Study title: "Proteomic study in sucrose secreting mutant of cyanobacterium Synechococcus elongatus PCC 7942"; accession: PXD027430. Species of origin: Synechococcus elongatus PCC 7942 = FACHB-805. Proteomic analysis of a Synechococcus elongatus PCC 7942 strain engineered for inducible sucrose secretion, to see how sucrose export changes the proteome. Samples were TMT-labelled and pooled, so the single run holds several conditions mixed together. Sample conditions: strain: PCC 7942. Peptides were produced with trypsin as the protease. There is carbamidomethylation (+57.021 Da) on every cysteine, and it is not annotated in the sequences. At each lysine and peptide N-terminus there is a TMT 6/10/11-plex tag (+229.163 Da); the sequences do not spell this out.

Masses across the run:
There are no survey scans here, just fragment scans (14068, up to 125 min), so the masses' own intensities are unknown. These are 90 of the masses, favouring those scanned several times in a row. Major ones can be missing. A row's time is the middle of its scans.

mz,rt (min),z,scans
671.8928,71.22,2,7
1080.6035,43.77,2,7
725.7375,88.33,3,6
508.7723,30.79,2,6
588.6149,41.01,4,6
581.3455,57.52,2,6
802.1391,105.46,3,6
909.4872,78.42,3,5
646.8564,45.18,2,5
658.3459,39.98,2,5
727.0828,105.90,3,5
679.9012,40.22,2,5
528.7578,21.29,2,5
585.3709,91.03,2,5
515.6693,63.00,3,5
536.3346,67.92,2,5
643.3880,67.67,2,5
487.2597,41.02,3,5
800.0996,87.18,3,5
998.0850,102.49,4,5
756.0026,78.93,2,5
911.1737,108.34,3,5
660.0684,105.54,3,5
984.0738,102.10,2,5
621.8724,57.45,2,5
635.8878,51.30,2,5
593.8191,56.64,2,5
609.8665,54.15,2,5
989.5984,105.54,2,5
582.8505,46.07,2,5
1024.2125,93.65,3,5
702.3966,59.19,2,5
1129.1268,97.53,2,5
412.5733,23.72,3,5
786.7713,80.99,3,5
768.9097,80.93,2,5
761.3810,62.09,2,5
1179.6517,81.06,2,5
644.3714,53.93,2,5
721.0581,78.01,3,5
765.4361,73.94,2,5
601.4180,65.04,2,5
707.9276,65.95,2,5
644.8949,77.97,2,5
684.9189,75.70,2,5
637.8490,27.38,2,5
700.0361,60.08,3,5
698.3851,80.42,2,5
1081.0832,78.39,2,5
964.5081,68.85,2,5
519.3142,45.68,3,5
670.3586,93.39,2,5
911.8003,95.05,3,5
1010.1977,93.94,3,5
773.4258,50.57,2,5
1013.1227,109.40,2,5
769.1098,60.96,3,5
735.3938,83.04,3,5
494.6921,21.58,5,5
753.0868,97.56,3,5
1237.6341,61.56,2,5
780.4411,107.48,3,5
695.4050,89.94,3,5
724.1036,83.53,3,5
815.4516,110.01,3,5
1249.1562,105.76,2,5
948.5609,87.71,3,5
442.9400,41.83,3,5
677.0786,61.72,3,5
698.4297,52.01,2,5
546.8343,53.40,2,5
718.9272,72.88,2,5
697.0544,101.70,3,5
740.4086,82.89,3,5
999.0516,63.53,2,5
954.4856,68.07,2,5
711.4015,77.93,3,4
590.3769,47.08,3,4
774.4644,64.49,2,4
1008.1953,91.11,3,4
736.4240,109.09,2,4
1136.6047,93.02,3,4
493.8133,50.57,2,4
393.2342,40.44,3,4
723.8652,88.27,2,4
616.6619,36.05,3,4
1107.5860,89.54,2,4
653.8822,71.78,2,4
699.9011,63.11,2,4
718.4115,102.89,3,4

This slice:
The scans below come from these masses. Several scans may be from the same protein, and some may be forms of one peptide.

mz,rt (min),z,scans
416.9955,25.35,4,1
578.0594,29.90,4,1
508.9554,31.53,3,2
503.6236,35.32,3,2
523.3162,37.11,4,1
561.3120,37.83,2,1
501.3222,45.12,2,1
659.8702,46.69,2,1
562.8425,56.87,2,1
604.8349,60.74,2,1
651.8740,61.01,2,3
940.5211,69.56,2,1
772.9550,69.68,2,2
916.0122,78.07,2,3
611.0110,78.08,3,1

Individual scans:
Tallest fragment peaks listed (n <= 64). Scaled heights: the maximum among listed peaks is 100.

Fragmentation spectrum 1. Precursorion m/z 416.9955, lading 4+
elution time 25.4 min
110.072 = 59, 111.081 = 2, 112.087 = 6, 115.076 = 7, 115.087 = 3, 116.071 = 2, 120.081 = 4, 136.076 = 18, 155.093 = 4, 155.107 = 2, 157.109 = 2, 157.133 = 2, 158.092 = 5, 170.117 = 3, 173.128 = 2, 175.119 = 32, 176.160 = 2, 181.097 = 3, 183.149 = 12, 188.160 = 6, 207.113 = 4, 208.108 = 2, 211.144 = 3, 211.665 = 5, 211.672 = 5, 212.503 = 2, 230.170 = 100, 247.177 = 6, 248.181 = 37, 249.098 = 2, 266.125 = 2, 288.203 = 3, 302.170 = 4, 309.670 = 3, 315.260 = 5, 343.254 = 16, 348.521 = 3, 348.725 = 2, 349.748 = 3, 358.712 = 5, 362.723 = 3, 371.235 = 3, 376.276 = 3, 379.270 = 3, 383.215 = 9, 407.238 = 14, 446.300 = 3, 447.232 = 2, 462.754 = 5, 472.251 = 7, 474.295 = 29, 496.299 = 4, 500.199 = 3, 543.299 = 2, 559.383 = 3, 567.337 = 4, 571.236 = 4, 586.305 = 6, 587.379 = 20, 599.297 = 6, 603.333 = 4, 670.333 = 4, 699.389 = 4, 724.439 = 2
Proposed peptide: IMIHQPLGGTGRR, 99%
Source protein: ATP-dependent Clp protease proteolytic subunit 3 (clpP3, Q9L4P3)
Fragment annotation: 175.12 y1; 603.33 y6; 302.17 y6^2+; 358.71 y7^2+; 407.24 y8^2+; 343.25 b1; 474.30 b2; 587.38 b3; 724.44 b4; 362.72 b4^2+; 157.11 y1-H2O; 158.09 y1-NH3; 586.31 y6-NH3; 699.39 y7-NH3; 462.75 y9-NH3^2+; 315.26 a1; 446.30 a2; 559.38 a3; 183.15 internal PL-CO; 211.14 internal PL; 266.13 internal HQ; 110.07 imm. H; 112.09 imm. R-NH3; 230.17 intact tag

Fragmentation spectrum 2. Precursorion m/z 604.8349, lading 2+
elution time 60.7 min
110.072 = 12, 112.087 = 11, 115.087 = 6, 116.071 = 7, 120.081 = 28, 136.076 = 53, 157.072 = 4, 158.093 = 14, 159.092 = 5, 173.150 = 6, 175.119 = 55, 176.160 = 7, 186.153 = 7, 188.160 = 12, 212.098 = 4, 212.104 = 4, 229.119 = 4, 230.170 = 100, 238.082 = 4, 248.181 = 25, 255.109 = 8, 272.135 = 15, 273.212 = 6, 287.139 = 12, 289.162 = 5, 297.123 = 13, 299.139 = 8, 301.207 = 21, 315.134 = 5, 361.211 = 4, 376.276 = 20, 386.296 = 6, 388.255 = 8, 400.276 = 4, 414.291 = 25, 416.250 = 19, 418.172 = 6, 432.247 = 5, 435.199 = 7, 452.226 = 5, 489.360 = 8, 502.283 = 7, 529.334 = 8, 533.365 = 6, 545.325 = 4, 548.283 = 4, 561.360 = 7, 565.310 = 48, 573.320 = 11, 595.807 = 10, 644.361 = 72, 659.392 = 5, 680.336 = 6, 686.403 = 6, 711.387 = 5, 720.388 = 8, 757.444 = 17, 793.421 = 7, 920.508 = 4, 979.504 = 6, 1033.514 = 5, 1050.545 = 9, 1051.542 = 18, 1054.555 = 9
Proposed peptide: WIDIYNR, 99%
Source protein: ATP-dependent Clp protease proteolytic subunit 3 (clpP3, Q9L4P3)
Fragment annotation: 175.12 y1; 289.16 y2; 452.23 y3; 565.31 y4; 680.34 y5; 793.42 y6; 416.25 b1; 529.33 b2; 644.36 b3; 757.44 b4; 920.51 b5; 158.09 y1-NH3; 272.14 y2-NH3; 435.20 y3-NH3; 548.28 y4-NH3; 388.26 a1; 229.12 internal ID; 112.09 imm. R-NH3; 136.08 imm. Y; 159.09 imm. W; 230.17 intact tag

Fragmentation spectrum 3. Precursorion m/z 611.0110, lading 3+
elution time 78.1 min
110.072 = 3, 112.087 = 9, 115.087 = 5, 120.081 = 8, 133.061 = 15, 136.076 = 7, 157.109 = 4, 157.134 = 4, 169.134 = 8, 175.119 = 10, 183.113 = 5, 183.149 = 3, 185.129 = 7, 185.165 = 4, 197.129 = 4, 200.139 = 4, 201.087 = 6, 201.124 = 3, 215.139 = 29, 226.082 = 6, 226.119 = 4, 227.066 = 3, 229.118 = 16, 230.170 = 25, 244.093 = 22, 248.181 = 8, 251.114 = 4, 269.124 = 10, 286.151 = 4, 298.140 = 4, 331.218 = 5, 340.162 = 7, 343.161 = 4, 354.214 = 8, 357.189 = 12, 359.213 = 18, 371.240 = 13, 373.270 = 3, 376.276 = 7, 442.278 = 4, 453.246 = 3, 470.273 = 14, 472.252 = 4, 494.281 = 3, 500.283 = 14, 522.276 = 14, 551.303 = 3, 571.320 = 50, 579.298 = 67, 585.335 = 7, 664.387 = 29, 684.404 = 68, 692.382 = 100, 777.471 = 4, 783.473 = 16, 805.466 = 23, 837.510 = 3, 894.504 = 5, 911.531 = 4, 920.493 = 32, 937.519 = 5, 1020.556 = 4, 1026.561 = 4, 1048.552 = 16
Proposed peptide: EYGLIDQVIAERPV, 99%
Source protein: ATP-dependent Clp protease proteolytic subunit 3 (clpP3, Q9L4P3)
Fragment annotation: 215.14 y2; 371.24 y3; 500.28 y4; 571.32 y5; 684.40 y6; 783.47 y7; 911.53 y8; 1026.56 y9; 359.21 b1; 522.28 b2; 579.30 b3; 692.38 b4; 805.47 b5; 920.49 b6; 1048.55 b7; 197.13 y2-H2O; 354.21 y3-NH3; 894.50 y8-NH3; 331.22 a1; 494.28 a2; 551.30 a3; 664.39 a4; 777.47 a5; 1020.56 a7; 157.13 internal IA-CO; 185.13 internal IA; 201.09 internal AE; 201.12 internal ID-CO; 229.12 internal ID; 244.09 internal DQ; 286.15 internal ER; 343.16 internal DQV; 357.19 internal AER; 470.27 internal IAER; 112.09 imm. R-NH3; 136.08 imm. Y; 230.17 intact tag

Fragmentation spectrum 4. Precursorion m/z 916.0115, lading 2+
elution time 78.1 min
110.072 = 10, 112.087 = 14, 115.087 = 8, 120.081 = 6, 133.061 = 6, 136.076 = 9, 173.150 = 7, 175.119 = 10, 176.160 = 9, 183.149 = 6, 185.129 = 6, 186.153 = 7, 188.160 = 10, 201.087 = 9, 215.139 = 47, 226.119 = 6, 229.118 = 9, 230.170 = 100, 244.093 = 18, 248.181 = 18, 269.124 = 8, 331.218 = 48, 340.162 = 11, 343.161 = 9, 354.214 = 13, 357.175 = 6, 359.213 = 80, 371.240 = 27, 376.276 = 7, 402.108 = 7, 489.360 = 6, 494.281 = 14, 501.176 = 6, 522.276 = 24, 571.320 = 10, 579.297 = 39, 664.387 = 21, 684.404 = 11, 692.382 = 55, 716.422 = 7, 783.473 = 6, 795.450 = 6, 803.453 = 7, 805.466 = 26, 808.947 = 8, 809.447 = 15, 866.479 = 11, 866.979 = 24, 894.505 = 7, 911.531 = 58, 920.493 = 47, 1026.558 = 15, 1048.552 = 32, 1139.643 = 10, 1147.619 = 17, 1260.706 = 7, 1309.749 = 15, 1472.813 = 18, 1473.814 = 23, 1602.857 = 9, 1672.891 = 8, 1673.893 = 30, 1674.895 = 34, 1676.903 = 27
The same neutral mass as scan 3, in a different charge state and at about the same time. Recurring here: that scan's b7, y2, y3, y5, y6, y7, y8 and y9.
Proposed peptide: EYGLIDQVIAERPV, 99%
Source protein: ATP-dependent Clp protease proteolytic subunit 3 (clpP3, Q9L4P3)
Fragment annotation: 215.14 y2; 371.24 y3; 571.32 y5; 684.40 y6; 783.47 y7; 911.53 y8; 1026.56 y9; 1139.64 y10; 1309.75 y12; 1472.81 y13; 359.21 b1; 522.28 b2; 579.30 b3; 692.38 b4; 805.47 b5; 920.49 b6; 1048.55 b7; 1147.62 b8; 1260.71 b9; 808.95 b12^2+; 354.21 y3-NH3; 894.51 y8-NH3; 331.22 a1; 494.28 a2; 664.39 a4; 185.13 internal IA; 201.09 internal AE; 229.12 internal ID; 244.09 internal DQ; 343.16 internal DQV; 357.18 internal IDQ; 112.09 imm. R-NH3; 136.08 imm. Y; 230.17 intact tag; 809.45 b12^2+ isotope; 1473.81 y13 isotope

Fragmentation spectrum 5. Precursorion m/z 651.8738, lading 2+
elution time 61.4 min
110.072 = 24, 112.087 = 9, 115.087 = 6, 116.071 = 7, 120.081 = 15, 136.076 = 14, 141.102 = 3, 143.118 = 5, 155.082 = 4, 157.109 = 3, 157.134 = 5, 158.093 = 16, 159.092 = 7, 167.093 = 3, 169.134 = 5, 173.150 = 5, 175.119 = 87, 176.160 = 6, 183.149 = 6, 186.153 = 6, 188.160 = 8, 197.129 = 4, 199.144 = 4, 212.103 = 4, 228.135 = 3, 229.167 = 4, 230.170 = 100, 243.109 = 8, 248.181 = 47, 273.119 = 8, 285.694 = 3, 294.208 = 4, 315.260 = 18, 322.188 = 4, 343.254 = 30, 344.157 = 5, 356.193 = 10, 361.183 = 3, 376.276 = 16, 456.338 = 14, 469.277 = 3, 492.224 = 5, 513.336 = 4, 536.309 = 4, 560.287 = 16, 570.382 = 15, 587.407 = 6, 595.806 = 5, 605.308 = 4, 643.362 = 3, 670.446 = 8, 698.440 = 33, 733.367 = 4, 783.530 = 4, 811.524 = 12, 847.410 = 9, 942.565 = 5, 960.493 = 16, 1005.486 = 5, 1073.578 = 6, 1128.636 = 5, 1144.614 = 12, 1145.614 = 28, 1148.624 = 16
Proposed peptide: LLNQIMADR, 99%
Source protein: ATP-dependent Clp protease proteolytic subunit 3 (clpP3, Q9L4P3)
Fragment annotation: 175.12 y1; 361.18 y3; 492.22 y4; 605.31 y5; 733.37 y6; 847.41 y7; 960.49 y8; 343.25 b1; 456.34 b2; 570.38 b3; 698.44 b4; 811.52 b5; 942.57 b6; 1128.64 b8; 157.11 y1-H2O; 158.09 y1-NH3; 273.12 y2-NH3; 344.16 y3-NH3; 315.26 a1; 670.45 a4; 783.53 a5; 643.36 precursor-NH3^2+; 356.19 internal LNQ; 469.28 internal LNQI; 112.09 imm. R-NH3; 230.17 intact tag

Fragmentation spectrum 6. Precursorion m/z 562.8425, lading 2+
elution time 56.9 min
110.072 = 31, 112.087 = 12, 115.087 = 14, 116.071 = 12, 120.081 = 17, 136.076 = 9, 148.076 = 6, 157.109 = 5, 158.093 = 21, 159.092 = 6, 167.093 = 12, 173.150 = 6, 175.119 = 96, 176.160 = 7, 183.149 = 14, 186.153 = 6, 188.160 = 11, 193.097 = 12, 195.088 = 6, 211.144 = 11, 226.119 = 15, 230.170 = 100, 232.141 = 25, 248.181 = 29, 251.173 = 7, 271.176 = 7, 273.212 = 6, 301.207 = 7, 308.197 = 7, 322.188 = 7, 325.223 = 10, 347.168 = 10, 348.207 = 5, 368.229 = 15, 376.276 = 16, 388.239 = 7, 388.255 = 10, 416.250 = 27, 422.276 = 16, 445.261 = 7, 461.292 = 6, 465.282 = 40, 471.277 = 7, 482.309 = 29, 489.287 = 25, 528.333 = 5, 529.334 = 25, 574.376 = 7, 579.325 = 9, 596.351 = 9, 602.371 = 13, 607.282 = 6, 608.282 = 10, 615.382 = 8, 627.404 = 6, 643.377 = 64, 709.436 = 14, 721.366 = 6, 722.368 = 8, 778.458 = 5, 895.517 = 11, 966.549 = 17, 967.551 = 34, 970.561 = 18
Proposed peptide: WLNPPLR, 99%
Source protein: UDP-3-O-acyl-N-acetylglucosamine deacetylase (lpxC, Q31PR0)
Fragment annotation: 175.12 y1; 482.31 y4; 596.35 y5; 709.44 y6; 416.25 b1; 529.33 b2; 643.38 b3; 157.11 y1-H2O; 158.09 y1-NH3; 271.18 y2-NH3; 368.23 y3-NH3; 465.28 y4-NH3; 579.33 y5-NH3; 388.26 a1; 615.38 a3; 308.20 internal PPL; 112.09 imm. R-NH3; 159.09 imm. W; 230.17 intact tag

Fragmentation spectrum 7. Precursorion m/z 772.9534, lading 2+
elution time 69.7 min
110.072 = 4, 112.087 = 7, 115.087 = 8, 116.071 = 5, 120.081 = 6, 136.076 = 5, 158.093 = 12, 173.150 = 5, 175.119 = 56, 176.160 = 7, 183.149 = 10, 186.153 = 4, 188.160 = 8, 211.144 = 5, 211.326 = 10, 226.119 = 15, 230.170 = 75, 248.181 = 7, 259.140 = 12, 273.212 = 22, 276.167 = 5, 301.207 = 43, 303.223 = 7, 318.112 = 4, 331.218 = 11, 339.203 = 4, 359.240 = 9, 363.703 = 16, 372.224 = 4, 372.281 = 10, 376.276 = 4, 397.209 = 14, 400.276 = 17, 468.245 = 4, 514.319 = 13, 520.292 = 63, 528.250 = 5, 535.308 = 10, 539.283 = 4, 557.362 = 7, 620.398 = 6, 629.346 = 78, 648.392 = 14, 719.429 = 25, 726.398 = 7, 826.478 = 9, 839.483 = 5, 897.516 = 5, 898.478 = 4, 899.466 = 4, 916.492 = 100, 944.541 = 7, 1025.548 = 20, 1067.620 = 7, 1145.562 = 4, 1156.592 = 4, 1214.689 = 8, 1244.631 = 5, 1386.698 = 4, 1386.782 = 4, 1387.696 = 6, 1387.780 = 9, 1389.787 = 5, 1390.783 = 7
Proposed peptide: TFGLAPQIEALR, 99%
Source protein: UDP-3-O-acyl-N-acetylglucosamine deacetylase (lpxC, Q31PR0)
Fragment annotation: 175.12 y1; 359.24 y3; 826.48 y7; 897.52 y8; 1067.62 y10; 1214.69 y11; 331.22 b1; 535.31 b3; 648.39 b4; 719.43 b5; 944.54 b7; 158.09 y1-NH3; 303.22 a1; 620.40 a4; 339.20 internal PQI; 468.25 internal PQIE; 539.28 internal PQIEA; 112.09 imm. R-NH3; 120.08 imm. F; 230.17 intact tag
Further peaks fit a co-eluting peptide: AVNDPIADMLTR (2+), giving 276.17 y2; 400.28 b2; 514.32 b3; 520.29 y4; 629.35 b4; 726.40 b5; 839.48 b6; 916.49 y8; 1025.55 b8; 1145.56 y10; 1156.59 b9; 1244.63 y11

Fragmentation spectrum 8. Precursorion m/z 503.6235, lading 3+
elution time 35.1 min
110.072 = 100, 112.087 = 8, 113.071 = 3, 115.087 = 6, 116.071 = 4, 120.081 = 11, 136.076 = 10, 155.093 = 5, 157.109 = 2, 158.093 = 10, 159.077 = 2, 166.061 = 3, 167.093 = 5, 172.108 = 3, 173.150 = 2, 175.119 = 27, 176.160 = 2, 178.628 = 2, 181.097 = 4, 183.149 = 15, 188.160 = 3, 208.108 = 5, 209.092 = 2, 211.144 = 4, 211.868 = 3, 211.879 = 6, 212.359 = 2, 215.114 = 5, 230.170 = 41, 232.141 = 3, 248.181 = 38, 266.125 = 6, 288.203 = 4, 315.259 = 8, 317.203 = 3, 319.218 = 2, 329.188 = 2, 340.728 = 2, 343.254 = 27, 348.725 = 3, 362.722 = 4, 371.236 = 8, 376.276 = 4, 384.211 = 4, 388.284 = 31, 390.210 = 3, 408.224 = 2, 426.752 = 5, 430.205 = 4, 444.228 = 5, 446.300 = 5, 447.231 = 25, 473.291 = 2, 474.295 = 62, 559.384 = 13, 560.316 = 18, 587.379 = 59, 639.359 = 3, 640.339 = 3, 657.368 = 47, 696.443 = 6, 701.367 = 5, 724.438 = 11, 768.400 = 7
Against scan 1, the neutral mass is about 156.10 Da lighter. Recurring here: that scan's b1, b2, b3, b4, b4^2+ and y1. Moved by the same mass, divided by the ion's charge: that scan's y6 to 447.23 (y5 here), y8^2+ to 329.19 (y7^2+ here).
Proposed peptide: IMIHQPLGGTGR, 99%
Source protein: ATP-dependent Clp protease proteolytic subunit 3 (clpP3, Q9L4P3)
Fragment annotation: 175.12 y1; 232.14 y2; 390.21 y4; 447.23 y5; 560.32 y6; 657.37 y7; 329.19 y7^2+; 343.25 b1; 474.30 b2; 587.38 b3; 724.44 b4; 362.72 b4^2+; 426.75 b5^2+; 157.11 y1-H2O; 158.09 y1-NH3; 215.11 y2-NH3; 430.21 y5-NH3; 640.34 y7-NH3; 768.40 y8-NH3; 384.21 y8-H2O^2+; 315.26 a1; 446.30 a2; 559.38 a3; 696.44 a4; 159.08 internal GT; 183.15 internal PL-CO; 211.14 internal PL; 266.13 internal HQ; 110.07 imm. H; 112.09 imm. R-NH3; 230.17 intact tag

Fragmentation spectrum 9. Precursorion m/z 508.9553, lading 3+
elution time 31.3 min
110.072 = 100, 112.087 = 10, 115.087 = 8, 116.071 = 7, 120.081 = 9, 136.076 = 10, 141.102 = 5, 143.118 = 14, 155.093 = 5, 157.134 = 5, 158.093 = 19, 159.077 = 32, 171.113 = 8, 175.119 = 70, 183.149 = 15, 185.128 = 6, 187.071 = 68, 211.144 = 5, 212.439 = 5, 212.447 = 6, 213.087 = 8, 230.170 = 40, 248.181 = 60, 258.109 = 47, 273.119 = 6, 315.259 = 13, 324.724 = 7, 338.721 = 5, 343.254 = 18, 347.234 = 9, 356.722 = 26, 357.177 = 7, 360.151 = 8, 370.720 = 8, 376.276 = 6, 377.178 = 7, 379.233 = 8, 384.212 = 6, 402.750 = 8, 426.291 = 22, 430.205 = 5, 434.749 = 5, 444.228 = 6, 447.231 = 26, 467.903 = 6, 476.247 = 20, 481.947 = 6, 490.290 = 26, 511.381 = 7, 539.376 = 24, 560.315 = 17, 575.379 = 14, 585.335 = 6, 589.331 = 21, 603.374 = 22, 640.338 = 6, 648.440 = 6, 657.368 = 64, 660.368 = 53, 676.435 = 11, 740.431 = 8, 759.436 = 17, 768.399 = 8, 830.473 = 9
Relative to scan 8, the neutral mass is about 16.00 Da heavier. Recurring here: that scan's b1, y1, y5, y6 and y7. Moved by the same mass, divided by the ion's charge: that scan's b2 to 490.29, b3 to 603.37, b4 to 740.43, b4^2+ to 370.72, b5^2+ to 434.75.
Proposed peptide: IM[Oxidation]IHQPLGGTGR, 99%
Source protein: ATP-dependent Clp protease proteolytic subunit 3 (clpP3, Q9L4P3)
Fragment annotation: 175.12 y1; 447.23 y5; 560.32 y6; 657.37 y7; 343.25 b1; 490.29 b2; 603.37 b3; 740.43 b4; 370.72 b4^2+; 434.75 b5^2+; 158.09 y1-NH3; 430.21 y5-NH3; 640.34 y7-NH3; 768.40 y8-NH3; 384.21 y8-H2O^2+; 426.29 b2-CH4SO; 539.38 b3-CH4SO; 676.44 b4-CH4SO; 315.26 a1; 575.38 a3; 273.12 internal GGTG; 110.07 imm. H; 112.09 imm. R-NH3; 230.17 intact tag

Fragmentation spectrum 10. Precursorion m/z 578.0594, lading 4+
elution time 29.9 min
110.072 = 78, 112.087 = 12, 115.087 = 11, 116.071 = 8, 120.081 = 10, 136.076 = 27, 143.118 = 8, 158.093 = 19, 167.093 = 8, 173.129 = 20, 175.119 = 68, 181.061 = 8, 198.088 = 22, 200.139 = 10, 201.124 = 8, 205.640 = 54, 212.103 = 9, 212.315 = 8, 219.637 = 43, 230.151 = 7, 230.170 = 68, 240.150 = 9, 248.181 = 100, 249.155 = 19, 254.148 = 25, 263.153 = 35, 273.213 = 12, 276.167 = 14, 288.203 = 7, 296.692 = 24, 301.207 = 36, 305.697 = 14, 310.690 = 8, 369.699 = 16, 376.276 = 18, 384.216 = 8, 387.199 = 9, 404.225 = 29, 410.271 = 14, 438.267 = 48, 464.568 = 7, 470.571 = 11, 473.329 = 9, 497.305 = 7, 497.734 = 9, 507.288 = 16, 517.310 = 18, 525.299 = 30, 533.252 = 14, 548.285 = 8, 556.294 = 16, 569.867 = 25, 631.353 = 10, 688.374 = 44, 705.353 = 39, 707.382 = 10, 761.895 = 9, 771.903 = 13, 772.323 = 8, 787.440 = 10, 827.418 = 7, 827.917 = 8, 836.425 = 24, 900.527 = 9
Proposed peptide: AHSLEEQNRDLVGNIQTR, 99%
Source protein: Uncharacterized protein (Synpcc7942_2039, Q31LK0)
Fragment annotation: 175.12 y1; 276.17 y2; 404.23 y3; 517.31 y4; 631.35 y5; 688.37 y6; 787.44 y7; 900.53 y8; 707.38 y12^2+; 771.90 y13^2+; 836.43 y14^2+; 301.21 b1; 438.27 b2; 219.64 b2^2+; 525.30 b3; 263.15 b3^2+; 384.22 b5^2+; 705.35 b10^2+; 470.57 b10^3+; 761.90 b11^2+; 158.09 y1-NH3; 387.20 y3-NH3; 827.42 y14-H2O^2+; 827.92 y14-NH3^2+; 507.29 b3-H2O; 254.15 b3-H2O^2+; 310.69 b4-H2O^2+; 273.21 a1; 410.27 a2; 497.31 a3; 173.13 internal SL-CO; 201.12 internal SL; 110.07 imm. H; 112.09 imm. R-NH3; 230.17 intact tag

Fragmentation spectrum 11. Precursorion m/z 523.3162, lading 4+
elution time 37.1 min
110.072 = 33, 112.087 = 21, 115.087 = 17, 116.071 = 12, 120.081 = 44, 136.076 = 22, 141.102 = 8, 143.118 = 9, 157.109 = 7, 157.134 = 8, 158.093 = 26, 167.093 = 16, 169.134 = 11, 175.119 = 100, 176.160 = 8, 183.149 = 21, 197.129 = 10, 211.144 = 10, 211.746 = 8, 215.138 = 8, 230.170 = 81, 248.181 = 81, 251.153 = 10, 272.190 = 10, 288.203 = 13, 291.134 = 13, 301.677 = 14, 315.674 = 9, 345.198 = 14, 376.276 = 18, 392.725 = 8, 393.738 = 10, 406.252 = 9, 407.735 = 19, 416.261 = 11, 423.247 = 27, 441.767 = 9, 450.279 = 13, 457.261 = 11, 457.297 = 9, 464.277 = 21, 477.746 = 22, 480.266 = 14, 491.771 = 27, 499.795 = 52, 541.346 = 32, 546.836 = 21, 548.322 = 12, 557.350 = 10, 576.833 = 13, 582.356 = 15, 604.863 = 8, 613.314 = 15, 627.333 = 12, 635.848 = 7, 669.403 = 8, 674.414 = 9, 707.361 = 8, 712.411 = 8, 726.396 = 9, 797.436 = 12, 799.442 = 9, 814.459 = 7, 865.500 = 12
Proposed peptide: DREIAIAPIANRPVAVR, 99%
Source protein: Helicase HerA central domain-containing protein (Synpcc7942_0981, Q31PK8)
Fragment annotation: 175.12 y1; 541.35 y5; 406.25 y7^2+; 441.77 y8^2+; 546.84 y10^2+; 582.36 y11^2+; 674.41 y13^2+; 345.20 b1; 251.15 b2^2+; 315.67 b3^2+; 814.46 b5; 407.74 b5^2+; 464.28 b6^2+; 499.80 b7^2+; 548.32 b8^2+; 604.86 b9^2+; 157.11 y1-H2O; 158.09 y1-NH3; 865.50 y8-NH3; 613.31 b3-NH3; 726.40 b4-NH3; 797.44 b5-NH3; 112.09 imm. R-NH3; 230.17 intact tag

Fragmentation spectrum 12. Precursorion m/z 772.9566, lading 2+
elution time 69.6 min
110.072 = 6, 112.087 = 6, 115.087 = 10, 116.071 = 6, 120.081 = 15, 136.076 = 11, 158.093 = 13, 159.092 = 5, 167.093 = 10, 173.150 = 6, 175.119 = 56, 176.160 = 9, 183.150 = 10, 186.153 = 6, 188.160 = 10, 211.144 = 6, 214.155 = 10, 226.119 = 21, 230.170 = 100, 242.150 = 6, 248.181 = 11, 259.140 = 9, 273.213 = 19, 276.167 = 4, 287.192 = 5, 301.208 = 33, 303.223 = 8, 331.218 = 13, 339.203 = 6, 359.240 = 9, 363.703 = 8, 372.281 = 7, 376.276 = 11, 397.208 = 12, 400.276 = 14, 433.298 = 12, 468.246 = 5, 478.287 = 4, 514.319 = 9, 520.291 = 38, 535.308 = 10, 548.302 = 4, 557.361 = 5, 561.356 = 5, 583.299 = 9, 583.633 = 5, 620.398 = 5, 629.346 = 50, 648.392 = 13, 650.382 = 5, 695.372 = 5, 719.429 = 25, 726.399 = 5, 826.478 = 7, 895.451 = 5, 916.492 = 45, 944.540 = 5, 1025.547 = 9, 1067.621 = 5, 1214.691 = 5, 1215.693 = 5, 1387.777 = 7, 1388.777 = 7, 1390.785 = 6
Same precursor as scan 7 and at about the same time. Shared peaks include scan 7's b4, b5, b7, y1, y3, y7, y10 and y11.
Proposed peptide: TFGLAPQIEALR, 99%
Source protein: UDP-3-O-acyl-N-acetylglucosamine deacetylase (lpxC, Q31PR0)
Fragment annotation: 175.12 y1; 359.24 y3; 826.48 y7; 1067.62 y10; 1214.69 y11; 331.22 b1; 478.29 b2; 535.31 b3; 648.39 b4; 719.43 b5; 944.54 b7; 158.09 y1-NH3; 303.22 a1; 620.40 a4; 242.15 internal GLA; 339.20 internal PQI; 468.25 internal PQIE; 112.09 imm. R-NH3; 120.08 imm. F; 230.17 intact tag; 1215.69 y11 isotope
Further peaks fit a co-eluting peptide: AVNDPIADMLTR (2+), giving 276.17 y2; 400.28 b2; 514.32 b3; 520.29 y4; 629.35 b4; 726.40 b5; 916.49 y8; 1025.55 b8

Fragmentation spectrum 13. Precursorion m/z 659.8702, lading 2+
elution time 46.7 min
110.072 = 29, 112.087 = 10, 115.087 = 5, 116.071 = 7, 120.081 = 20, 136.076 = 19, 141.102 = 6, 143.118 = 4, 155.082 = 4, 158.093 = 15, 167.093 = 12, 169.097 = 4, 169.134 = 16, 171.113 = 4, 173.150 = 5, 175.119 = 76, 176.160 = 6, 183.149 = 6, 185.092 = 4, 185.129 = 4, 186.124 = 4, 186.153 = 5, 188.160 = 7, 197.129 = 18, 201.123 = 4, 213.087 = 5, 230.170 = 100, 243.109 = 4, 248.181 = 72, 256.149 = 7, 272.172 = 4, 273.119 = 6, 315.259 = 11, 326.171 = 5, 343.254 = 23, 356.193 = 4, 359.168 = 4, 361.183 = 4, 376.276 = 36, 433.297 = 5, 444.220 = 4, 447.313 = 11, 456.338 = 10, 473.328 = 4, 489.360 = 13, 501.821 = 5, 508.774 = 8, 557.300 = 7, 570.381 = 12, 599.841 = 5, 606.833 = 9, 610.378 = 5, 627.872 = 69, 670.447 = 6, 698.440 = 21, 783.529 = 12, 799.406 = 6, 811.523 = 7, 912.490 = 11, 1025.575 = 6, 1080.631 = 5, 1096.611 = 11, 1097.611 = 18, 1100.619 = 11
Relative to scan 5, the neutral mass is about 15.99 Da heavier. Recurring here: scan 5's b1, b2, b3, b4, b5, y1 and y3.
Proposed peptide: LLNQIM[Oxidation]ADR, 99%
Source protein: ATP-dependent Clp protease proteolytic subunit 3 (clpP3, Q9L4P3)
Fragment annotation: 175.12 y1; 361.18 y3; 343.25 b1; 456.34 b2; 570.38 b3; 698.44 b4; 811.52 b5; 158.09 y1-NH3; 273.12 y2-NH3; 444.22 y4-CH4SO; 557.30 y5-CH4SO; 799.41 y7-CH4SO; 912.49 y8-CH4SO; 1080.63 b8-CH4SO; 315.26 a1; 670.45 a4; 783.53 a5; 627.87 precursor-CH4SO^2+; 356.19 internal LNQ; 112.09 imm. R-NH3; 230.17 intact tag

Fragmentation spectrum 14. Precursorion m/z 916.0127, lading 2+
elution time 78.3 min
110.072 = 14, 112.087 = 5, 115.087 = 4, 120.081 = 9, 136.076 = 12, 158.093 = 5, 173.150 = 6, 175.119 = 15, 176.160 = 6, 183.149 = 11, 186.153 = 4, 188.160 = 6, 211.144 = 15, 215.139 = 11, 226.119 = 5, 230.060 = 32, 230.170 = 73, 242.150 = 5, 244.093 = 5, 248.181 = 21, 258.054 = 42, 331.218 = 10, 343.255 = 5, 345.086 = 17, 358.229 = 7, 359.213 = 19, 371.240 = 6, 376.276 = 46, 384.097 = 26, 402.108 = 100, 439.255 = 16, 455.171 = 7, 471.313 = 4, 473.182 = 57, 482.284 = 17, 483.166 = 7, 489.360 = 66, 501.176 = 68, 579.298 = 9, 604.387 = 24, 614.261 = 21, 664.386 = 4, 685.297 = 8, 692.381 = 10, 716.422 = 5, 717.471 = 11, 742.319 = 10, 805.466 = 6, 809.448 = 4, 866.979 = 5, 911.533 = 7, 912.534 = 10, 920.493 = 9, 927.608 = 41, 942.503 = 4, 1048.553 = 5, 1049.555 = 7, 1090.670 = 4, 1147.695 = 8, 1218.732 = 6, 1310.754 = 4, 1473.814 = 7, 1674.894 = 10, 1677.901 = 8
The same neutral mass as scan 3, at another charge and at about the same time. Recurring here: that scan's b3, b4, b5, b6, b7, y2, y3 and y8.
Proposed peptide: EYGLIDQVIAERPV, 90%
Source protein: ATP-dependent Clp protease proteolytic subunit 3 (clpP3, Q9L4P3)
Fragment annotation: 215.14 y2; 371.24 y3; 911.53 y8; 359.21 b1; 579.30 b3; 692.38 b4; 805.47 b5; 920.49 b6; 1048.55 b7; 331.22 a1; 664.39 a4; 112.09 imm. R-NH3; 136.08 imm. Y; 230.17 intact tag

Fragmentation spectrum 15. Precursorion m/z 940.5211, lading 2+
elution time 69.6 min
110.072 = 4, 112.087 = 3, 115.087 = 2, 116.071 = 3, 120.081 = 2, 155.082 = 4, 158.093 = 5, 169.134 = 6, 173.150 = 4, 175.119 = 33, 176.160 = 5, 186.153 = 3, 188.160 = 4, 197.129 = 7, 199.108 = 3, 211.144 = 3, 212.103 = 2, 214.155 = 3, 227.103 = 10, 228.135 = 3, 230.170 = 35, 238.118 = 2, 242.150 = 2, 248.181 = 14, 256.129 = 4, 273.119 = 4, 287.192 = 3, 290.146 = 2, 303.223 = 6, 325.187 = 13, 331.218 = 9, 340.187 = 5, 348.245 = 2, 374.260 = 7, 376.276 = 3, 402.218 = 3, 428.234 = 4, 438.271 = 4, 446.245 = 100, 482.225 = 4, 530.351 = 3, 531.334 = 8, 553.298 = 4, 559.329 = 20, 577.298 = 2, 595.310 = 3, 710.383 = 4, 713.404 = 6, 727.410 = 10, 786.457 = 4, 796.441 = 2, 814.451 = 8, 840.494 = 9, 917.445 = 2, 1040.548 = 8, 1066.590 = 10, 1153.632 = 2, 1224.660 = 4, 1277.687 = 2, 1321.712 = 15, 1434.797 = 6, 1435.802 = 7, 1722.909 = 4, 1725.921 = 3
Proposed peptide: TDLPGTPEIPVQLDR, 99%
Source protein: UDP-3-O-acyl-N-acetylglucosamine deacetylase (lpxC, Q31PR0)
Fragment annotation: 175.12 y1; 290.15 y2; 727.41 y6; 840.49 y7; 1066.59 y9; 1224.66 y11; 1321.71 y12; 1434.80 y13; 331.22 b1; 446.25 b2; 559.33 b3; 713.40 b5; 814.45 b6; 1040.55 b8; 1153.63 b9; 158.09 y1-NH3; 273.12 y2-NH3; 710.38 y6-NH3; 428.23 b2-H2O; 796.44 b6-H2O; 303.22 a1; 531.33 a3; 786.46 a6; 155.08 internal PG; 169.13 internal PV-CO; 197.13 internal PV; 199.11 internal TP; 211.14 internal LP; 214.16 internal QL-CO; 227.10 internal PE; 228.14 internal VQ; 238.12 internal PGT-H2O; 242.15 internal QL; 256.13 internal PGT; 325.19 internal PVQ; 340.19 internal PEI; 438.27 internal IPVQ; 482.23 internal PGTPE; 553.30 internal PVQLD; 595.31 internal PGTPEI; 112.09 imm. R-NH3; 230.17 intact tag; 1435.80 y13 isotope

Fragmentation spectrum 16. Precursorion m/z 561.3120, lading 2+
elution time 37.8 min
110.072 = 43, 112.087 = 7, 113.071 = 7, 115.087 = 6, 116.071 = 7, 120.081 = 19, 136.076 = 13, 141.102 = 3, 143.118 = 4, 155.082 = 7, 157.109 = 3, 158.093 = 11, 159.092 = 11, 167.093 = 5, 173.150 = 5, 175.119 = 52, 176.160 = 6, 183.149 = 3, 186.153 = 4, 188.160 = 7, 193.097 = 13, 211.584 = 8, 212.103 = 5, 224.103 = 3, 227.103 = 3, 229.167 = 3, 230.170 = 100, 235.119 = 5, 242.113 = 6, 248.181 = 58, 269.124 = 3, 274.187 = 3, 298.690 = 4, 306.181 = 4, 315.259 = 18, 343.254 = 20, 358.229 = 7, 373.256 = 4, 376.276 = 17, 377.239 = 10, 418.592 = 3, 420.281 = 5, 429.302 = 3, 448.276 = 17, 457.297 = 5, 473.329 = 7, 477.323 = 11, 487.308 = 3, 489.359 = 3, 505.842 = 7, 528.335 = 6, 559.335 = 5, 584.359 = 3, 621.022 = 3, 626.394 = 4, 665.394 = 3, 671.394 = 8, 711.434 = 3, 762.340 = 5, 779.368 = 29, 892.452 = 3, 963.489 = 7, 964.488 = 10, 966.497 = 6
Proposed peptide: LPGSSFER, 95%
Source protein: ATP-dependent Clp protease proteolytic subunit 3 (clpP3, Q9L4P3)
Fragment annotation: 175.12 y1; 779.37 y7; 343.25 b1; 584.36 b4; 671.39 b5; 157.11 y1-H2O; 158.09 y1-NH3; 762.34 y7-NH3; 315.26 a1; 224.10 internal PGS-H2O; 242.11 internal PGS; 112.09 imm. R-NH3; 120.08 imm. F; 230.17 intact tag

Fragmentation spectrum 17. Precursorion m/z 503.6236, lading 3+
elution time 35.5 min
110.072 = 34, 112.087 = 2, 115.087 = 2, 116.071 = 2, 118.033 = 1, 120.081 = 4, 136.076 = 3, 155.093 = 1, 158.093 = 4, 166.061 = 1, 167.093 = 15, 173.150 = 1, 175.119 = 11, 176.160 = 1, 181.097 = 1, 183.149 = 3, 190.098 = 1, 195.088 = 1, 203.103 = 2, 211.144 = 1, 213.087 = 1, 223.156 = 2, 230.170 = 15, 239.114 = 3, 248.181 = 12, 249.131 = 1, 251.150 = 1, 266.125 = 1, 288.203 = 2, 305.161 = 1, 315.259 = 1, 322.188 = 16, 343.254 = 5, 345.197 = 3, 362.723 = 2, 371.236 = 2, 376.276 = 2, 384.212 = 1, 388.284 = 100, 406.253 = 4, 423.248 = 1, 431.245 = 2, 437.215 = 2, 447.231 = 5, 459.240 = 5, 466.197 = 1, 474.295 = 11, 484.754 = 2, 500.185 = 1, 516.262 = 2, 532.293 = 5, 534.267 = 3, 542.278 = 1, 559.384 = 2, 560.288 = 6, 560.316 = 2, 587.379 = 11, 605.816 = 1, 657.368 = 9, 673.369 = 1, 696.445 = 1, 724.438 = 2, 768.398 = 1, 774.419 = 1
Same precursor as scan 8 and at about the same time. Recurring here: scan 8's b2, b3, b4, b4^2+, y1, y5, y6 and y7.
Proposed peptide: IMIHQPLGGTGR, 99%
Source protein: ATP-dependent Clp protease proteolytic subunit 3 (clpP3, Q9L4P3)
Fragment annotation: 175.12 y1; 447.23 y5; 560.32 y6; 657.37 y7; 343.25 b1; 474.30 b2; 587.38 b3; 724.44 b4; 362.72 b4^2+; 158.09 y1-NH3; 768.40 y8-NH3; 384.21 y8-H2O^2+; 315.26 a1; 559.38 a3; 696.45 a4; 110.07 imm. H; 112.09 imm. R-NH3; 230.17 intact tag

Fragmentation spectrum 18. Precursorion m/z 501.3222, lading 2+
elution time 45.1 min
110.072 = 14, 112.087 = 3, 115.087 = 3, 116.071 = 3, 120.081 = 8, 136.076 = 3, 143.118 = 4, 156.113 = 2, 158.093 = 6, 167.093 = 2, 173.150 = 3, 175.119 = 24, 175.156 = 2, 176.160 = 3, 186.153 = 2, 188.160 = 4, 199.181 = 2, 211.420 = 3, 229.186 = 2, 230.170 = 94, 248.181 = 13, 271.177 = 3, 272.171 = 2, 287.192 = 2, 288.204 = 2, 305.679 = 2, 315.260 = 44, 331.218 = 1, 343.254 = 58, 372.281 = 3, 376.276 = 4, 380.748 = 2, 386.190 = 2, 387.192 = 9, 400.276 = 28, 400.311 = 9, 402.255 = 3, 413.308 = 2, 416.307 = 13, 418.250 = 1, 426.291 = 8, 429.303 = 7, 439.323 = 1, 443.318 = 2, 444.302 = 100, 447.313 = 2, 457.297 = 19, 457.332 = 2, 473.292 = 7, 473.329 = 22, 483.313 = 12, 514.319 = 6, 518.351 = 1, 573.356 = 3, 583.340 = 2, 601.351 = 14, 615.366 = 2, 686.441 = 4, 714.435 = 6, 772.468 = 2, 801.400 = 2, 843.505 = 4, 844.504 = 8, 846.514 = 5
Proposed peptide: GLNSLLR, 85% / another sequence or form, 15%
Source protein: Maintenance of carboxysome distribution protein A (mcdA, Q8GJM5)
Fragment annotation: 175.12 y1; 288.20 y2; 287.19 b1; 400.28 b2; 514.32 b3; 601.35 b4; 714.44 b5; 158.09 y1-NH3; 271.18 y2-NH3; 583.34 b4-H2O; 372.28 a2; 573.36 a4; 686.44 a5; 112.09 imm. R-NH3; 230.17 intact tag

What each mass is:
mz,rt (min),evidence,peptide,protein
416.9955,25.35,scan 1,IMIHQPLGGTGRR,clpP3
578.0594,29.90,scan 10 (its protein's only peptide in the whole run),AHSLEEQNRDLVGNIQTR,Uncharacterized protein (Q31LK0) (rests on one peptide)
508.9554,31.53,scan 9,IM[Oxidation]IHQPLGGTGR,clpP3
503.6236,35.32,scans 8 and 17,IMIHQPLGGTGR,clpP3
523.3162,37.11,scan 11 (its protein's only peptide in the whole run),DREIAIAPIANRPVAVR,Helicase HerA central domain-containing protein (Q31PK8) (rests on one peptide)
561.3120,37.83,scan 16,LPGSSFER,clpP3
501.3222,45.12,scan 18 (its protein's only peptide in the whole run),GLNSLLR,mcdA (rests on one peptide)
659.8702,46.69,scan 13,LLNQIM[Oxidation]ADR,clpP3
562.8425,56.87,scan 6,WLNPPLR,lpxC
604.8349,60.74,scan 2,WIDIYNR,clpP3
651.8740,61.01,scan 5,LLNQIMADR,clpP3
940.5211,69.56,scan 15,TDLPGTPEIPVQLDR,lpxC
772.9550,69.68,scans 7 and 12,TFGLAPQIEALR,lpxC
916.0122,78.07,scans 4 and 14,EYGLIDQVIAERPV,clpP3
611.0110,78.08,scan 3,EYGLIDQVIAERPV,clpP3

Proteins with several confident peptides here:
- Scans 1, 2, 3, 4, 5, 8, 9, 13, 14, 16 and 17: 6 peptides of ATP-dependent Clp protease proteolytic subunit 3 (clpP3, Q9L4P3). These scans cover residues 12-26, 123-135, 153-161 and 186-199 of its 199 residues.
- Scans 6, 7, 12 and 15: 3 peptides of UDP-3-O-acyl-N-acetylglucosamine deacetylase (lpxC, Q31PR0). These scans cover residues 45-59, 191-202 and 223-229 of its 284 residues.